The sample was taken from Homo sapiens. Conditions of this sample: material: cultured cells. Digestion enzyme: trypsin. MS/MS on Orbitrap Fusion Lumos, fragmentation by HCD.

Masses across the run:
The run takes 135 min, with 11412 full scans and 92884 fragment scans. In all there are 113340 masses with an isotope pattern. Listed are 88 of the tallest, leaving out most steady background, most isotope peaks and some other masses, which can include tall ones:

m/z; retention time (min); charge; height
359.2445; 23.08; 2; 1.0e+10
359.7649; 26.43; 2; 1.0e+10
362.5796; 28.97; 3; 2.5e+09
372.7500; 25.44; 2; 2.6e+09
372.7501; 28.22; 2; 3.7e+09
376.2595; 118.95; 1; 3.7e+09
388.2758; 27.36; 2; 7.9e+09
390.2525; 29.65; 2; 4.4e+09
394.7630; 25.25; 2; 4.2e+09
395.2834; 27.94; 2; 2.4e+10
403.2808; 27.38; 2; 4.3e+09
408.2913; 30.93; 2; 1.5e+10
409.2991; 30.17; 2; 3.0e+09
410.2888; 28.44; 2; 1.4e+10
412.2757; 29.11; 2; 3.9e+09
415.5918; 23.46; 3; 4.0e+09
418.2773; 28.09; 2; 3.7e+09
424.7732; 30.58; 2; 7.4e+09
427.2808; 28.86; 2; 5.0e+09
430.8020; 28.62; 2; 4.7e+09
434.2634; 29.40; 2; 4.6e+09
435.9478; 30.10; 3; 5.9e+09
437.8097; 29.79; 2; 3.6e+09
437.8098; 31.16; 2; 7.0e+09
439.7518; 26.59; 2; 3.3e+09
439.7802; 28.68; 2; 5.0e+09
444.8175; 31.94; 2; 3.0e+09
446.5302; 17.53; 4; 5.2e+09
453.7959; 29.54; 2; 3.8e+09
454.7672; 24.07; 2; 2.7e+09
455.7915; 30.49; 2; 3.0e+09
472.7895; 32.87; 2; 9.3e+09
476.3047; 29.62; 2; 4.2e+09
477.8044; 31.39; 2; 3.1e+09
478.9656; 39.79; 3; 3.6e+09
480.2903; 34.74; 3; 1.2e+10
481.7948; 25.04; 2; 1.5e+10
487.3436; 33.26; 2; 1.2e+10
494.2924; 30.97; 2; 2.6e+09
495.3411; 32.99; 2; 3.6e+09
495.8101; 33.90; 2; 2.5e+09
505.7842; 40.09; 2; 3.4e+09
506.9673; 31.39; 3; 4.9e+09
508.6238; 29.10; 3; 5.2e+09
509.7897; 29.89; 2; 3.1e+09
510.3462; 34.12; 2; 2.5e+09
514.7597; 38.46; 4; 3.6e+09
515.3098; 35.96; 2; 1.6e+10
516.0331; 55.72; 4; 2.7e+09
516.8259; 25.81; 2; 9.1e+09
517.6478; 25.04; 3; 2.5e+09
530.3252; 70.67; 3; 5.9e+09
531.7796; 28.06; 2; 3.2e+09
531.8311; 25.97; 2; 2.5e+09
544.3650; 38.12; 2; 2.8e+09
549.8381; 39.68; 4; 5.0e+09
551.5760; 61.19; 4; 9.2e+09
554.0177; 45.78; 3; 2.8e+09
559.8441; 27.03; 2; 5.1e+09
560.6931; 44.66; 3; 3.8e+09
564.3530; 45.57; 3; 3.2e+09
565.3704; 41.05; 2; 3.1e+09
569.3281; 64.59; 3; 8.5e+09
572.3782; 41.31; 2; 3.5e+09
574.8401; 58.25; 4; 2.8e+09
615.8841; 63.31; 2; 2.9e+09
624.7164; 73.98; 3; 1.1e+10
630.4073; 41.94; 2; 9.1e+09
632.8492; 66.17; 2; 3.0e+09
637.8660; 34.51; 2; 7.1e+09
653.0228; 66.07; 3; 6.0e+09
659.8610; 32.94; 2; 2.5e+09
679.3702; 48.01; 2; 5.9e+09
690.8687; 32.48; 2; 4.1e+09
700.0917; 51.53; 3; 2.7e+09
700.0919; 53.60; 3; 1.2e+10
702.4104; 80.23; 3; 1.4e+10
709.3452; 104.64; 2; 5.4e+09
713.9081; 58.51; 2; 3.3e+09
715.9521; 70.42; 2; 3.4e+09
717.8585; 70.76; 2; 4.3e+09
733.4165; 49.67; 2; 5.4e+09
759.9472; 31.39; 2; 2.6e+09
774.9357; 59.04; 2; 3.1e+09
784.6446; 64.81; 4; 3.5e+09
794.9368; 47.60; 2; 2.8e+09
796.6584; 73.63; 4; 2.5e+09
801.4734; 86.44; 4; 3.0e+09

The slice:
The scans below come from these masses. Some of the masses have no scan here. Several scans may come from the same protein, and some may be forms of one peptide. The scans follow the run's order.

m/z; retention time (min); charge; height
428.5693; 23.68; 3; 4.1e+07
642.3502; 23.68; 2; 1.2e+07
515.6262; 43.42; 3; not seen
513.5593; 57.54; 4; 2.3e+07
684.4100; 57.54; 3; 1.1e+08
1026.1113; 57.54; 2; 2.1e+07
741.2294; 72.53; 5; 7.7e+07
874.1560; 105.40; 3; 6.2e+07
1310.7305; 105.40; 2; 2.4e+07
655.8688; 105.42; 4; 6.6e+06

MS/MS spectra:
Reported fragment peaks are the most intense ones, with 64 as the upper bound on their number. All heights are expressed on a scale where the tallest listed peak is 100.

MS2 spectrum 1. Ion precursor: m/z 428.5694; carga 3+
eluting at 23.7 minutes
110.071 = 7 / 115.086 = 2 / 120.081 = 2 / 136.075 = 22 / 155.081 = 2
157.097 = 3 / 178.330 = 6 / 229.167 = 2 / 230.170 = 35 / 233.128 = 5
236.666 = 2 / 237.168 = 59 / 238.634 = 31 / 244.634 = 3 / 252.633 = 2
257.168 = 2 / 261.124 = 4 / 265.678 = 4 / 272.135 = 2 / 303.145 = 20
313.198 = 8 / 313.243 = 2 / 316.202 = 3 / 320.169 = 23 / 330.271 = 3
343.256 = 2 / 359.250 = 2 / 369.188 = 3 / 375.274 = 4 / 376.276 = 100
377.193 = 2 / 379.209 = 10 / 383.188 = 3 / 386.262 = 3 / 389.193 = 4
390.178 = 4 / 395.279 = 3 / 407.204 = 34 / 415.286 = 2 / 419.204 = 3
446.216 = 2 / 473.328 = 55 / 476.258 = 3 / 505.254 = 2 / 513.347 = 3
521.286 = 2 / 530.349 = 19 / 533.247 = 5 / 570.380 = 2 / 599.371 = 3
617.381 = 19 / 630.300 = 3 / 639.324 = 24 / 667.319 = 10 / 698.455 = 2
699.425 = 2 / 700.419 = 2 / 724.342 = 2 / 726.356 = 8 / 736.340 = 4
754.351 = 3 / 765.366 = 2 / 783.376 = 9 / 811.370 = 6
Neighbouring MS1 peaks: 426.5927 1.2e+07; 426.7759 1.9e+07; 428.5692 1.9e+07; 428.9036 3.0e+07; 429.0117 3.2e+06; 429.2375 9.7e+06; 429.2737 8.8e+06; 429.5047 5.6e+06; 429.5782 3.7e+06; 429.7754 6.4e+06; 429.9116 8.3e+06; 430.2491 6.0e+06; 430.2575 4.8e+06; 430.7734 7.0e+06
Fragment matches: 376.28 y1, 473.33 y2, 237.17 y2++, 530.35 y3, 265.68 y3++, 617.38 y4, 320.17 b2, 407.20 b3, 252.63 b4++, 667.32 b5, 754.35 b6, 811.37 b7, 359.25 y1-NH3, 257.17 y3-NH3++, 599.37 y4-H2O, 303.15 b2-NH3, 389.19 b3-H2O, 390.18 b3-NH3, 736.34 b6-H2O, 379.21 a3, 639.32 a5, 726.36 a6, 783.38 a7, 155.08 int. GP, 233.13 int. PY-CO, 261.12 int. PY, 136.08 immonium Y, 230.17 intact tag
ID: YRSPYSGPK[TMT6plex] - 99%

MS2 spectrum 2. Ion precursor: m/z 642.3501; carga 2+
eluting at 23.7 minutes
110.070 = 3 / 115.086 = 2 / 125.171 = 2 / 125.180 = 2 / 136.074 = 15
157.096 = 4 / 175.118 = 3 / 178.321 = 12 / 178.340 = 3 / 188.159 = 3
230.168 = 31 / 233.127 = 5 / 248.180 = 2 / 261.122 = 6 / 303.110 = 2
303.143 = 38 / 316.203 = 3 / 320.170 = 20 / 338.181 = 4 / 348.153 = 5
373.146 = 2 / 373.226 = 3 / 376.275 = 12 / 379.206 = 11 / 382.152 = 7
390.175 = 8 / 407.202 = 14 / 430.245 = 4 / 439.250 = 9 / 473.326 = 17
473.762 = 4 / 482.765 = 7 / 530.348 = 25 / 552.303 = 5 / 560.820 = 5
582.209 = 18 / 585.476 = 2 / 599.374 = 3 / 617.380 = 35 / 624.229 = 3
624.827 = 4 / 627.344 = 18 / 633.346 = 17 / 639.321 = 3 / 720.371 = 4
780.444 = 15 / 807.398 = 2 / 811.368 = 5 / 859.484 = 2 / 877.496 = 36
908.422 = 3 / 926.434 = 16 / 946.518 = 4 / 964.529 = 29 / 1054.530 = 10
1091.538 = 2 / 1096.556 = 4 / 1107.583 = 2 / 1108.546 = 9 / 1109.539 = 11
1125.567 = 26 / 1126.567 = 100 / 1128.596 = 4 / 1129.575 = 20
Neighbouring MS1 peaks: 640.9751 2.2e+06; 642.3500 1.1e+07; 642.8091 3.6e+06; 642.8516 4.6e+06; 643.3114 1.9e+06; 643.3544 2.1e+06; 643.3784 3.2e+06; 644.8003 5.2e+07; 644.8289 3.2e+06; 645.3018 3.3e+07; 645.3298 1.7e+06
Same neutral mass as scan 1, in a different charge state and at about the same time. Recurring here: scan 1's b2, b3, b7, y1, y2, y3 and y4.
Fragment matches: 376.28 y1, 473.33 y2, 530.35 y3, 617.38 y4, 780.44 y5, 877.50 y6, 439.25 y6++, 964.53 y7, 482.77 y7++, 560.82 y8++, 320.17 b2, 407.20 b3, 811.37 b7, 908.42 b8, 599.37 y4-H2O, 859.48 y6-H2O, 430.25 y6-H2O++, 946.52 y7-H2O, 473.76 y7-H2O++, 552.30 y8-NH3++, 303.14 b2-NH3, 390.18 b3-NH3, 379.21 a3, 633.35 precursor-H2O++, 233.13 int. PY-CO, 261.12 int. PY, 348.15 int. SPY, 136.07 immonium Y, 230.17 intact tag
ID: YRSPYSGPK[TMT6plex] - 99%

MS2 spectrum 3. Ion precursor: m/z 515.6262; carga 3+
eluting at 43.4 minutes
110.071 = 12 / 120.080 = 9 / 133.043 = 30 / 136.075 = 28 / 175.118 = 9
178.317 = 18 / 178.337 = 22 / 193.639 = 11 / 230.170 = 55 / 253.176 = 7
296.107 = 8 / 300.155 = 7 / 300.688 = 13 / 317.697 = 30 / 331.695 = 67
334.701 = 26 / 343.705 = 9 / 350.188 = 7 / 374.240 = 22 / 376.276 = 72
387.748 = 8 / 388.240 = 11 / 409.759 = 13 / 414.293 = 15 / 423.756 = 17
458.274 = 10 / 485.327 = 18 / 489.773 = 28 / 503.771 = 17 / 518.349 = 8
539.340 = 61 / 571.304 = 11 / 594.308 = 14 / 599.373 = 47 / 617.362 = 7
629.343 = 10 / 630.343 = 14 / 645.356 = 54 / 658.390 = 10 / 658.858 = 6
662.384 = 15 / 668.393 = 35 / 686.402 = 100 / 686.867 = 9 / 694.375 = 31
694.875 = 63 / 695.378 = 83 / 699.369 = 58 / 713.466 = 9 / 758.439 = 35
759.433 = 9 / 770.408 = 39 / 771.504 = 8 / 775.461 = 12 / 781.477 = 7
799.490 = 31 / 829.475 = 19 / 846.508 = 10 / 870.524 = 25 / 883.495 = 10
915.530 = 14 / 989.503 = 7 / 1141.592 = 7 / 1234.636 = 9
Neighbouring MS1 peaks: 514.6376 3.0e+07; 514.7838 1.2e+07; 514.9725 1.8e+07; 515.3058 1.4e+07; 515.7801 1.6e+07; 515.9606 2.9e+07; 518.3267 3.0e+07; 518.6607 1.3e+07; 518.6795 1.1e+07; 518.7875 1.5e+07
Fragment matches: 376.28 y1, 539.34 y2, 699.37 y3, 350.19 y3++, 770.41 y4, 883.50 y5, 193.64 b1++, 662.38 b3, 331.70 b3++, 775.46 b4, 388.24 b4++, 846.51 b5, 423.76 b5++, 503.77 b6++, 1141.59 y7-H2O, 571.30 y7-H2O++, 645.36 b3-NH3, 758.44 b4-NH3, 829.48 b5-NH3, 989.50 b6-NH3, 120.08 immonium F, 133.04 immonium C(cam), 136.08 immonium Y, 230.17 intact tag
ID: [TMT6plex]-RFEIAC[Carbamidomethyl]YK[TMT6plex] - 99%

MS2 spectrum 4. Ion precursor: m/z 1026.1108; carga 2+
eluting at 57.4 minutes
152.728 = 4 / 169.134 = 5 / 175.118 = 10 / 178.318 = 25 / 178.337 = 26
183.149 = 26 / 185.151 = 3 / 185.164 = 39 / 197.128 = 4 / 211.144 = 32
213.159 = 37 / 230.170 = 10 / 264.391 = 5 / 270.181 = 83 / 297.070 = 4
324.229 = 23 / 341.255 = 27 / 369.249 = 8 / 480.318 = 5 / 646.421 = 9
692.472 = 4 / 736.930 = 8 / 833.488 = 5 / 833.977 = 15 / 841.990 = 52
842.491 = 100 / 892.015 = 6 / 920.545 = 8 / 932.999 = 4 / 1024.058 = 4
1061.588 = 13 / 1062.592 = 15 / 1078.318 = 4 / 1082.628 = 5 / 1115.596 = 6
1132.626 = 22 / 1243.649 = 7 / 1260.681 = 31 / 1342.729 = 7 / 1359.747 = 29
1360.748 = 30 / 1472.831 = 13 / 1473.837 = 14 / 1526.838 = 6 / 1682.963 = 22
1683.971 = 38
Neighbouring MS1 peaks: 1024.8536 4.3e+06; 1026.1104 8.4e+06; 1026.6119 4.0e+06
Fragment matches: 175.12 y1, 646.42 y3, 1061.59 y7, 1132.63 y8, 1260.68 y9, 1359.75 y10, 1472.83 y11, 1682.96 y13, 841.99 y13++, 213.16 b2, 270.18 b3, 369.25 b4, 692.47 b7, 1115.60 y8-NH3, 1243.65 y9-NH3, 1342.73 y10-NH3, 185.16 a2, 341.26 a4, 169.13 int. VP-CO, 183.15 int. PI-CO, 197.13 int. VP, 211.14 int. PI, 324.23 int. PII, 230.17 intact tag, 842.49 y13++ isotope, 1062.59 y7 isotope, 1360.75 y10 isotope, 1473.84 y11 isotope, 1683.97 y13 isotope
ID: VLGVPIIVQASQAEK[TMT6plex]NR - 99%

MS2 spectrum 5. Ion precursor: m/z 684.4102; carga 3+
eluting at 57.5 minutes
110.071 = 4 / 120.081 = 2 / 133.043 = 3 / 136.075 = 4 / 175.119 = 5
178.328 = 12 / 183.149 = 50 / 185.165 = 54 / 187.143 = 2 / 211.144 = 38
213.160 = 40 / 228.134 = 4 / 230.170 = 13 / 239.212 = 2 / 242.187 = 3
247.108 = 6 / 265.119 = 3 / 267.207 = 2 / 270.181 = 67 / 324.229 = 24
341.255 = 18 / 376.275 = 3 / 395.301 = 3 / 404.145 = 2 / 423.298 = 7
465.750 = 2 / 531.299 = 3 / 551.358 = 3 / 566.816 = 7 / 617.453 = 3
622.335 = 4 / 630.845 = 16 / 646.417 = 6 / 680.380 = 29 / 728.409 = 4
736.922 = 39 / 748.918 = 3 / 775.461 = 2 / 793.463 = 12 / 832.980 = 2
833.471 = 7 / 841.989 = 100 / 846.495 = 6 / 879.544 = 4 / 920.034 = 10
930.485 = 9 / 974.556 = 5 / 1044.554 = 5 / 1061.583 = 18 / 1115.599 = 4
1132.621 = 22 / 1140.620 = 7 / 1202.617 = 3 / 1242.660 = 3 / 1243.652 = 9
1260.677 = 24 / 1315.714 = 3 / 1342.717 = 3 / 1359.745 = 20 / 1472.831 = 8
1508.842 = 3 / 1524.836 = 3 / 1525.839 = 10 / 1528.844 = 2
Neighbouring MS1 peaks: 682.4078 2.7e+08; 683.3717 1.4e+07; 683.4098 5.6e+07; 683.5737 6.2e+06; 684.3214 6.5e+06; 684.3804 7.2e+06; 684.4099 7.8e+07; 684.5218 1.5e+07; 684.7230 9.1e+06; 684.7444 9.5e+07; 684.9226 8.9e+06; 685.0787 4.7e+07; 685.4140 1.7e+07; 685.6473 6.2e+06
Same neutral mass as scan 4, in a different charge state and at about the same time. The peaks in common include scan 4's y1, y3, y7, y8, y9, y10, y11 and y13++.
Fragment matches: 175.12 y1, 646.42 y3, 775.46 y4, 846.50 y5, 974.56 y6, 1061.58 y7, 531.30 y7++, 1132.62 y8, 566.82 y8++, 1260.68 y9, 630.85 y9++, 1359.75 y10, 680.38 y10++, 1472.83 y11, 736.92 y11++, 793.46 y12++, 841.99 y13++, 920.03 y15++, 213.16 b2, 270.18 b3, 1044.55 y7-NH3, 1115.60 y8-NH3, 1242.66 y9-H2O, 1243.65 y9-NH3, 622.34 y9-NH3++, 1342.72 y10-NH3, 728.41 y11-NH3++, 832.98 y13-H2O++, 833.47 y13-NH3++, 185.17 a2, 242.19 a3, 183.15 int. PI-CO, 211.14 int. PI, 228.13 int. VQ, 324.23 int. PII, 423.30 int. VPII, 230.17 intact tag
ID: VLGVPIIVQASQAEK[TMT6plex]NR - 99%

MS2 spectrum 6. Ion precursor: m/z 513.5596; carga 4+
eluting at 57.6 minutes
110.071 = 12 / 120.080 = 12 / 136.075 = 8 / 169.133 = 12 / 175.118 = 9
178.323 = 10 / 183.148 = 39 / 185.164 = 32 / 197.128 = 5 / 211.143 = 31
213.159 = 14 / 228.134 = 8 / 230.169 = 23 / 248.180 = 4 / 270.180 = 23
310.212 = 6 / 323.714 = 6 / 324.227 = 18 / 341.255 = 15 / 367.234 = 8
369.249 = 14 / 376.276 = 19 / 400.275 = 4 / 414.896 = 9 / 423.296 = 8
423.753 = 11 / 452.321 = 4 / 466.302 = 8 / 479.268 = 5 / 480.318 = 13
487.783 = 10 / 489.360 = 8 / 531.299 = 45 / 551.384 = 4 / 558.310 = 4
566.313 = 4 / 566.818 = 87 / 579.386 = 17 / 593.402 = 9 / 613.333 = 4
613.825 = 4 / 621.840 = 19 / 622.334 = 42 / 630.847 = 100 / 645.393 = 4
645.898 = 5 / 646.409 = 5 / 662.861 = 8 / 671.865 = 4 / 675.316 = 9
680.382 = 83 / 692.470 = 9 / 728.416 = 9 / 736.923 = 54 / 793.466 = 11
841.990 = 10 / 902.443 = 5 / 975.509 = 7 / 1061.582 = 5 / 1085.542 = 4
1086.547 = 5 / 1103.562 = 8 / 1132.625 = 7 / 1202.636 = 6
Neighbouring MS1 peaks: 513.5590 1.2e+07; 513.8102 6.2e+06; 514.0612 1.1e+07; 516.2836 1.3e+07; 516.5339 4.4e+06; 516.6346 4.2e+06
The same neutral mass as scan 5, in a different charge state and at about the same time. Shared peaks include that scan's y7++, y8, y8++, y9++, y10++, y11++, y12++ and y13++.
Fragment matches: 175.12 y1, 323.71 y3++, 423.75 y5++, 487.78 y6++, 1061.58 y7, 531.30 y7++, 1132.63 y8, 566.82 y8++, 630.85 y9++, 680.38 y10++, 736.92 y11++, 793.47 y12++, 841.99 y13++, 213.16 b2, 270.18 b3, 369.25 b4, 466.30 b5, 579.39 b6, 692.47 b7, 479.27 y6-NH3++, 621.84 y9-H2O++, 622.33 y9-NH3++, 671.87 y10-NH3++, 728.42 y11-NH3++, 185.16 a2, 341.26 a4, 169.13 int. VP-CO, 183.15 int. PI-CO, 197.13 int. VP, 211.14 int. PI, 228.13 int. VQ, 310.21 int. VPI, 324.23 int. PII, 367.23 int. LGVP, 423.30 int. VPII, 230.17 intact tag
ID: VLGVPIIVQASQAEK[TMT6plex]NR - 99%

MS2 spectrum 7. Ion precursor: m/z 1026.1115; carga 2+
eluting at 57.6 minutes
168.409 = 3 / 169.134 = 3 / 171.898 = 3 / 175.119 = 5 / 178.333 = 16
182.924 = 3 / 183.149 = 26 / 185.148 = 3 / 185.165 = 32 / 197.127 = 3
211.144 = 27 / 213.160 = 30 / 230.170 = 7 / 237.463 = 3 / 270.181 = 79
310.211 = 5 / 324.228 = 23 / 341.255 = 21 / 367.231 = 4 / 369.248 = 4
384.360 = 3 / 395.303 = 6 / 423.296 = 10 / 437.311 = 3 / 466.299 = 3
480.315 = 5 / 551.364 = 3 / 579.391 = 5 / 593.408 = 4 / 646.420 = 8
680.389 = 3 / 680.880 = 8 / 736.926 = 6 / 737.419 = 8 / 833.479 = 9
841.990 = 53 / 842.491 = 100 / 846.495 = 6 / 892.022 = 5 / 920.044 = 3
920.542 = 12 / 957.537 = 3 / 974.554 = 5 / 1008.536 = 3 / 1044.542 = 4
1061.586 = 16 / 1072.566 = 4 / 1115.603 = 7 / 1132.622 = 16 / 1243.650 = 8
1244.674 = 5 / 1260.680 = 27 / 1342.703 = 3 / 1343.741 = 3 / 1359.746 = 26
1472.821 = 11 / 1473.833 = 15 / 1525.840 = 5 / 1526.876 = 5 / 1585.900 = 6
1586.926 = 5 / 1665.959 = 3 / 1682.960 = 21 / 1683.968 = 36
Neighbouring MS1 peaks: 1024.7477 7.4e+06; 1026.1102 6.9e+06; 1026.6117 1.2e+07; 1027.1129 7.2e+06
Same neutral mass as scan 5, in a different charge state and at about the same time. Recurring here: that scan's y8, y9, y10, y10++, y11, y11++, y13++ and y15++.
Fragment matches: 175.12 y1, 646.42 y3, 846.50 y5, 974.55 y6, 1061.59 y7, 1132.62 y8, 1260.68 y9, 1359.75 y10, 680.39 y10++, 1472.82 y11, 736.93 y11++, 1585.90 y12, 1682.96 y13, 841.99 y13++, 920.04 y15++, 213.16 b2, 270.18 b3, 369.25 b4, 466.30 b5, 579.39 b6, 957.54 y6-NH3, 1115.60 y8-NH3, 1243.65 y9-NH3, 1342.70 y10-NH3, 1665.96 y13-NH3, 833.48 y13-NH3++, 185.17 a2, 341.26 a4, 169.13 int. VP-CO, 183.15 int. PI-CO, 197.13 int. VP, 211.14 int. PI, 310.21 int. VPI, 324.23 int. PII, 367.23 int. LGVP, 423.30 int. VPII, 230.17 intact tag, 842.49 y13++ isotope, 1473.83 y11 isotope, 1683.97 y13 isotope
ID: VLGVPIIVQASQAEK[TMT6plex]NR - 99%

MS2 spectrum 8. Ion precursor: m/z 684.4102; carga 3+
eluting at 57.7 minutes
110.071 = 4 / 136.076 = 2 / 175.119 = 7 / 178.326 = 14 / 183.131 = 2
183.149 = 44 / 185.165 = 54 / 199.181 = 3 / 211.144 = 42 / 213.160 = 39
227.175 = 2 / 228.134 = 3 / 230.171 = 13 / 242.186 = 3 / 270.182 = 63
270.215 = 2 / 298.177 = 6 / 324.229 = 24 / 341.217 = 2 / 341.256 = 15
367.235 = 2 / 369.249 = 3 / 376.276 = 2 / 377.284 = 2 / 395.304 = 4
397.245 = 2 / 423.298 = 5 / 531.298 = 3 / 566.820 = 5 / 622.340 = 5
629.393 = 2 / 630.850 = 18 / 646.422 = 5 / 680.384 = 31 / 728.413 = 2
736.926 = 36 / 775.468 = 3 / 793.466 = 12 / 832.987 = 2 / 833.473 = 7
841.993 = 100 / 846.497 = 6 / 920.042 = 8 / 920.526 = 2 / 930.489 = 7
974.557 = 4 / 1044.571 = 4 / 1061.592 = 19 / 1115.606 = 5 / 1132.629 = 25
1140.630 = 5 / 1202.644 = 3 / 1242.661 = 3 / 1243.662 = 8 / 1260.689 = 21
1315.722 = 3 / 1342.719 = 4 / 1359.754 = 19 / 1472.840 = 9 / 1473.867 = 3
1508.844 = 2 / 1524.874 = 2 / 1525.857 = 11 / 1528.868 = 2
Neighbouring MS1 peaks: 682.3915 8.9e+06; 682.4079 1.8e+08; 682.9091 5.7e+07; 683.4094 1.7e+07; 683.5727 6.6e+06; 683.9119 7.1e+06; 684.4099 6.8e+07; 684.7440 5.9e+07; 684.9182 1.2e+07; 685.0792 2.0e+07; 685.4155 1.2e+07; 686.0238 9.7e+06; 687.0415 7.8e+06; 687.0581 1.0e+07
The same precursor as scan 5 and at about the same time. The peaks in common include scan 5's y9++, y10, y10++, y11, y11++, y12++, y13++ and y15++.
Fragment matches: 175.12 y1, 646.42 y3, 775.47 y4, 846.50 y5, 974.56 y6, 1061.59 y7, 531.30 y7++, 1132.63 y8, 566.82 y8++, 1260.69 y9, 630.85 y9++, 1359.75 y10, 680.38 y10++, 1472.84 y11, 736.93 y11++, 793.47 y12++, 841.99 y13++, 920.04 y15++, 213.16 b2, 270.18 b3, 369.25 b4, 629.39 y3-NH3, 1044.57 y7-NH3, 1115.61 y8-NH3, 1242.66 y9-H2O, 1243.66 y9-NH3, 622.34 y9-NH3++, 1342.72 y10-NH3, 728.41 y11-NH3++, 832.99 y13-H2O++, 833.47 y13-NH3++, 185.17 a2, 242.19 a3, 341.26 a4, 183.15 int. PI-CO, 199.18 int. II-CO, 211.14 int. PI, 227.18 int. II, 228.13 int. VQ, 324.23 int. PII, 341.22 int. IVQ, 367.24 int. LGVP, 423.30 int. VPII, 230.17 intact tag
ID: VLGVPIIVQASQAEK[TMT6plex]NR - 99%

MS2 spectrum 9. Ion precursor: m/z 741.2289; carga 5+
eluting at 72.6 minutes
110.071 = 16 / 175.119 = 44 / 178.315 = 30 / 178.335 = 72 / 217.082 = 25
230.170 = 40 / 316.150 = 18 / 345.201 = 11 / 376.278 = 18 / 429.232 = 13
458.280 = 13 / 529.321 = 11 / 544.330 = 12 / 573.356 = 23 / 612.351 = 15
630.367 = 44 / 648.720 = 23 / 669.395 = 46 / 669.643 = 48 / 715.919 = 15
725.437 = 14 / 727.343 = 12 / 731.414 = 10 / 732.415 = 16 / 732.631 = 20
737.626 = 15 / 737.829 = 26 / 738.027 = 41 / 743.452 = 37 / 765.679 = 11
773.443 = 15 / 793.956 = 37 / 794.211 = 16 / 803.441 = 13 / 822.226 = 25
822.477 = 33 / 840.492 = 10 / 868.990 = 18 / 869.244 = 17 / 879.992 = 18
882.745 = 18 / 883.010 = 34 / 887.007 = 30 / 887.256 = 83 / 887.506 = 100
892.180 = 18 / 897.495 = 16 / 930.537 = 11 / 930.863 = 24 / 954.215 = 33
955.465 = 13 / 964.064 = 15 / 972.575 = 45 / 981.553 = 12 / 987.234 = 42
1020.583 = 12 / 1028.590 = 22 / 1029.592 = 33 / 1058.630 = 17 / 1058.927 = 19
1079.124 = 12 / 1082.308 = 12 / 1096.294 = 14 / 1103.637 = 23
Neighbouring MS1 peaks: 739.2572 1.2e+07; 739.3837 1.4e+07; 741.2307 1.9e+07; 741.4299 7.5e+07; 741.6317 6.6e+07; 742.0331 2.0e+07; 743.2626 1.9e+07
Fragment matches: 175.12 y1, 1103.64 y9, 573.36 y12+++, 972.58 y14++, 648.72 y14+++, 1029.59 y15++, 1079.12 y16++, 892.18 y18+++, 930.54 y19+++, 954.22 y20+++, 987.23 y21+++, 1058.63 y23+++, 1082.31 y24+++, 345.20 b1, 458.28 b2, 529.32 b3, 630.37 b4, 743.45 b5, 1028.59 b8, 773.44 b10++, 879.99 b12++, 1020.58 b21+++, 964.06 y14-NH3++, 612.35 b4-H2O, 725.44 b5-H2O, 737.63 precursor-H2O^5, 737.83 precursor-NH3^5, 544.33 int. ADK[TMT6plex], 230.17 intact tag, 738.03 precursor-NH3^5 isotope
ID: [TMT6plex]-DIATIVADK[TMT6plex]C[Carbamidomethyl]VNPETK[TMT6plex]RPYTVILIER - 99%

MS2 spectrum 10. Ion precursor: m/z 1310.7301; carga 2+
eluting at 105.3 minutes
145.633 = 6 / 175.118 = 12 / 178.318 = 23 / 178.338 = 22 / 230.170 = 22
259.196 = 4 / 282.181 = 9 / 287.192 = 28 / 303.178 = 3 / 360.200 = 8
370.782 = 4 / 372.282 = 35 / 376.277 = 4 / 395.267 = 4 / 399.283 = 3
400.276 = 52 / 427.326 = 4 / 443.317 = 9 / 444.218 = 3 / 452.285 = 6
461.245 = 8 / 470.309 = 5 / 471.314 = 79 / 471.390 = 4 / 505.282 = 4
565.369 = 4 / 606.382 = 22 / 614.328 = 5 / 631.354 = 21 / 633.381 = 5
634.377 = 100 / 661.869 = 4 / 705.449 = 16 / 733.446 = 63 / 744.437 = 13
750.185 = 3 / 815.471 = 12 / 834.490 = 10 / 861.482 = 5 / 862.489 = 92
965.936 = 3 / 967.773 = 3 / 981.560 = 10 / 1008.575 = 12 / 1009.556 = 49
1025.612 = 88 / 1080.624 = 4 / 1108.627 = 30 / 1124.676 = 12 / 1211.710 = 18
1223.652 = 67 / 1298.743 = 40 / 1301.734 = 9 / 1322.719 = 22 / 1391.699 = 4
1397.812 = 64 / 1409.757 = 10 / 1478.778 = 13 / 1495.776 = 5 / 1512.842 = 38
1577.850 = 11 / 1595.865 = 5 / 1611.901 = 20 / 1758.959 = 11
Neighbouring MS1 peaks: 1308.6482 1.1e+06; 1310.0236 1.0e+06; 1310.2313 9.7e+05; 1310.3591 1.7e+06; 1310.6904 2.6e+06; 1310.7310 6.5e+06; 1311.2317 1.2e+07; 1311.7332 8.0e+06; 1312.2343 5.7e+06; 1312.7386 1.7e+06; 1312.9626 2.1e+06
Fragment matches: 175.12 y1, 303.18 y2, 360.20 y3, 461.25 y4, 631.35 y6, 744.44 y7, 815.47 y8, 1025.61 y10, 1124.68 y11, 1211.71 y12, 1298.74 y13, 1397.81 y14, 1512.84 y15, 1611.90 y16, 287.19 b1, 400.28 b2, 471.31 b3, 634.38 b4, 733.45 b5, 862.49 b6, 1009.56 b7, 1108.63 b8, 1223.65 b9, 1322.72 b10, 1409.76 b11, 1595.87 b13, 444.22 y4-NH3, 614.33 y6-NH3, 1008.58 y10-NH3, 1478.78 b12-H2O, 1577.85 b13-H2O, 259.20 a1, 372.28 a2, 443.32 a3, 606.38 a4, 705.45 a5, 834.49 a6, 981.56 a7, 1080.62 a8, 1301.73 precursor-H2O++, 282.18 int. PLA, 395.27 int. PLAI, 452.29 int. PLAIG, 565.37 int. PLAIGL, 230.17 intact tag
ID: [TMT6plex]-GIAYVEFVDVSSVPLAIGLTGQR - 99%

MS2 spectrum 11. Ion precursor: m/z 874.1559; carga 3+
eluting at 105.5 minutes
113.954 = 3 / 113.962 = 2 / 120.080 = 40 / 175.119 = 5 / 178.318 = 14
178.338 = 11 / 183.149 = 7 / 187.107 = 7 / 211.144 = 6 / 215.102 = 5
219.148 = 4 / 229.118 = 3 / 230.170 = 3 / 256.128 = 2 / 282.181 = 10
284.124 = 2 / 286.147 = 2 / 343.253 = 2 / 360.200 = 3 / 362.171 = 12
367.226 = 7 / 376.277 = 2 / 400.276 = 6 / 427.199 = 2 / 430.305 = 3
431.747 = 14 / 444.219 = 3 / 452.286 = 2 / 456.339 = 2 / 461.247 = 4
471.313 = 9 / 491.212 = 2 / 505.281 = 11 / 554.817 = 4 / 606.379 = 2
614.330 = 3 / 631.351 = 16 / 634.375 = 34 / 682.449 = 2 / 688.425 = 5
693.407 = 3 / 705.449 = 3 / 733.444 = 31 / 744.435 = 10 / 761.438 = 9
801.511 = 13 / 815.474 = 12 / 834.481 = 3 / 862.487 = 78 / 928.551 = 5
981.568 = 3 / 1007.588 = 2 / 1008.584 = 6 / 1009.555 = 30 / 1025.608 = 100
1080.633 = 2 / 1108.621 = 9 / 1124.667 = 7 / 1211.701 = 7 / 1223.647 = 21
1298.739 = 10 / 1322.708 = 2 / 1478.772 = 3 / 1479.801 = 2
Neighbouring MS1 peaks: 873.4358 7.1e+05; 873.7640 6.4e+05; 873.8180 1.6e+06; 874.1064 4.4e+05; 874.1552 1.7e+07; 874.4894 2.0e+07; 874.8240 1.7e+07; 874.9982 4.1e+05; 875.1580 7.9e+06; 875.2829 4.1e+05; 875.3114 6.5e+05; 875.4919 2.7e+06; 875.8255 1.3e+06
The same neutral mass as scan 10, in a different charge state and at about the same time. Recurring here: scan 10's y4, y6, y7, y8, y10, y11, y12 and y13.
Fragment matches: 175.12 y1, 360.20 y3, 461.25 y4, 631.35 y6, 744.44 y7, 815.47 y8, 928.55 y9, 1025.61 y10, 1124.67 y11, 1211.70 y12, 1298.74 y13, 400.28 b2, 471.31 b3, 634.38 b4, 733.44 b5, 862.49 b6, 1009.56 b7, 1108.62 b8, 1223.65 b9, 1322.71 b10, 444.22 y4-NH3, 614.33 y6-NH3, 1008.58 y10-NH3, 1478.77 b12-H2O, 606.38 a4, 705.45 a5, 1080.63 a8, 183.15 int. PL-CO, 187.11 int. VS, 211.14 int. PL, 215.10 int. VD, 229.12 int. VE, 282.18 int. PLA, 362.17 int. FVD, 452.29 int. PLAIG, 491.21 int. EFVD, 120.08 immonium F, 230.17 intact tag
ID: [TMT6plex]-GIAYVEFVDVSSVPLAIGLTGQR - 99%

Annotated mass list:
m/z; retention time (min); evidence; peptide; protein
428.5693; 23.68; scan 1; YRSPYSGPK[TMT6plex]; RBM39
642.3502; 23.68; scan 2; YRSPYSGPK[TMT6plex]; RBM39
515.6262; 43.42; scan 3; [TMT6plex]-RFEIAC[Carbamidomethyl]YK[TMT6plex]; SBDS
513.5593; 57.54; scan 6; VLGVPIIVQASQAEK[TMT6plex]NR; RBM39
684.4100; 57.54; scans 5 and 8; VLGVPIIVQASQAEK[TMT6plex]NR; RBM39
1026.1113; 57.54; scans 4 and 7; VLGVPIIVQASQAEK[TMT6plex]NR; RBM39
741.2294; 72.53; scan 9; [TMT6plex]-DIATIVADK[TMT6plex]C[Carbamidomethyl]VNPETK[TMT6plex]RPYTVILIER; SBDS
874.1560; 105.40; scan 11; [TMT6plex]-GIAYVEFVDVSSVPLAIGLTGQR; RBM39
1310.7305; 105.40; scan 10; [TMT6plex]-GIAYVEFVDVSSVPLAIGLTGQR; RBM39
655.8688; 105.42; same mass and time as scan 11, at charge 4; [TMT6plex]-GIAYVEFVDVSSVPLAIGLTGQR; RBM39

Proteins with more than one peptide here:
- Scans 1, 2, 4, 5, 6, 7, 8, 10 and 11: 3 peptides of RNA-binding protein 39 (RBM39, Q14498). These scans cover residues 95-103 and 195-234 of its 530 residues.
- Scans 3 and 9: 2 peptides of Ribosome maturation protein SBDS (SBDS, Q9Y3A5). These scans cover residues 26-33 and 110-135 of its 250 residues.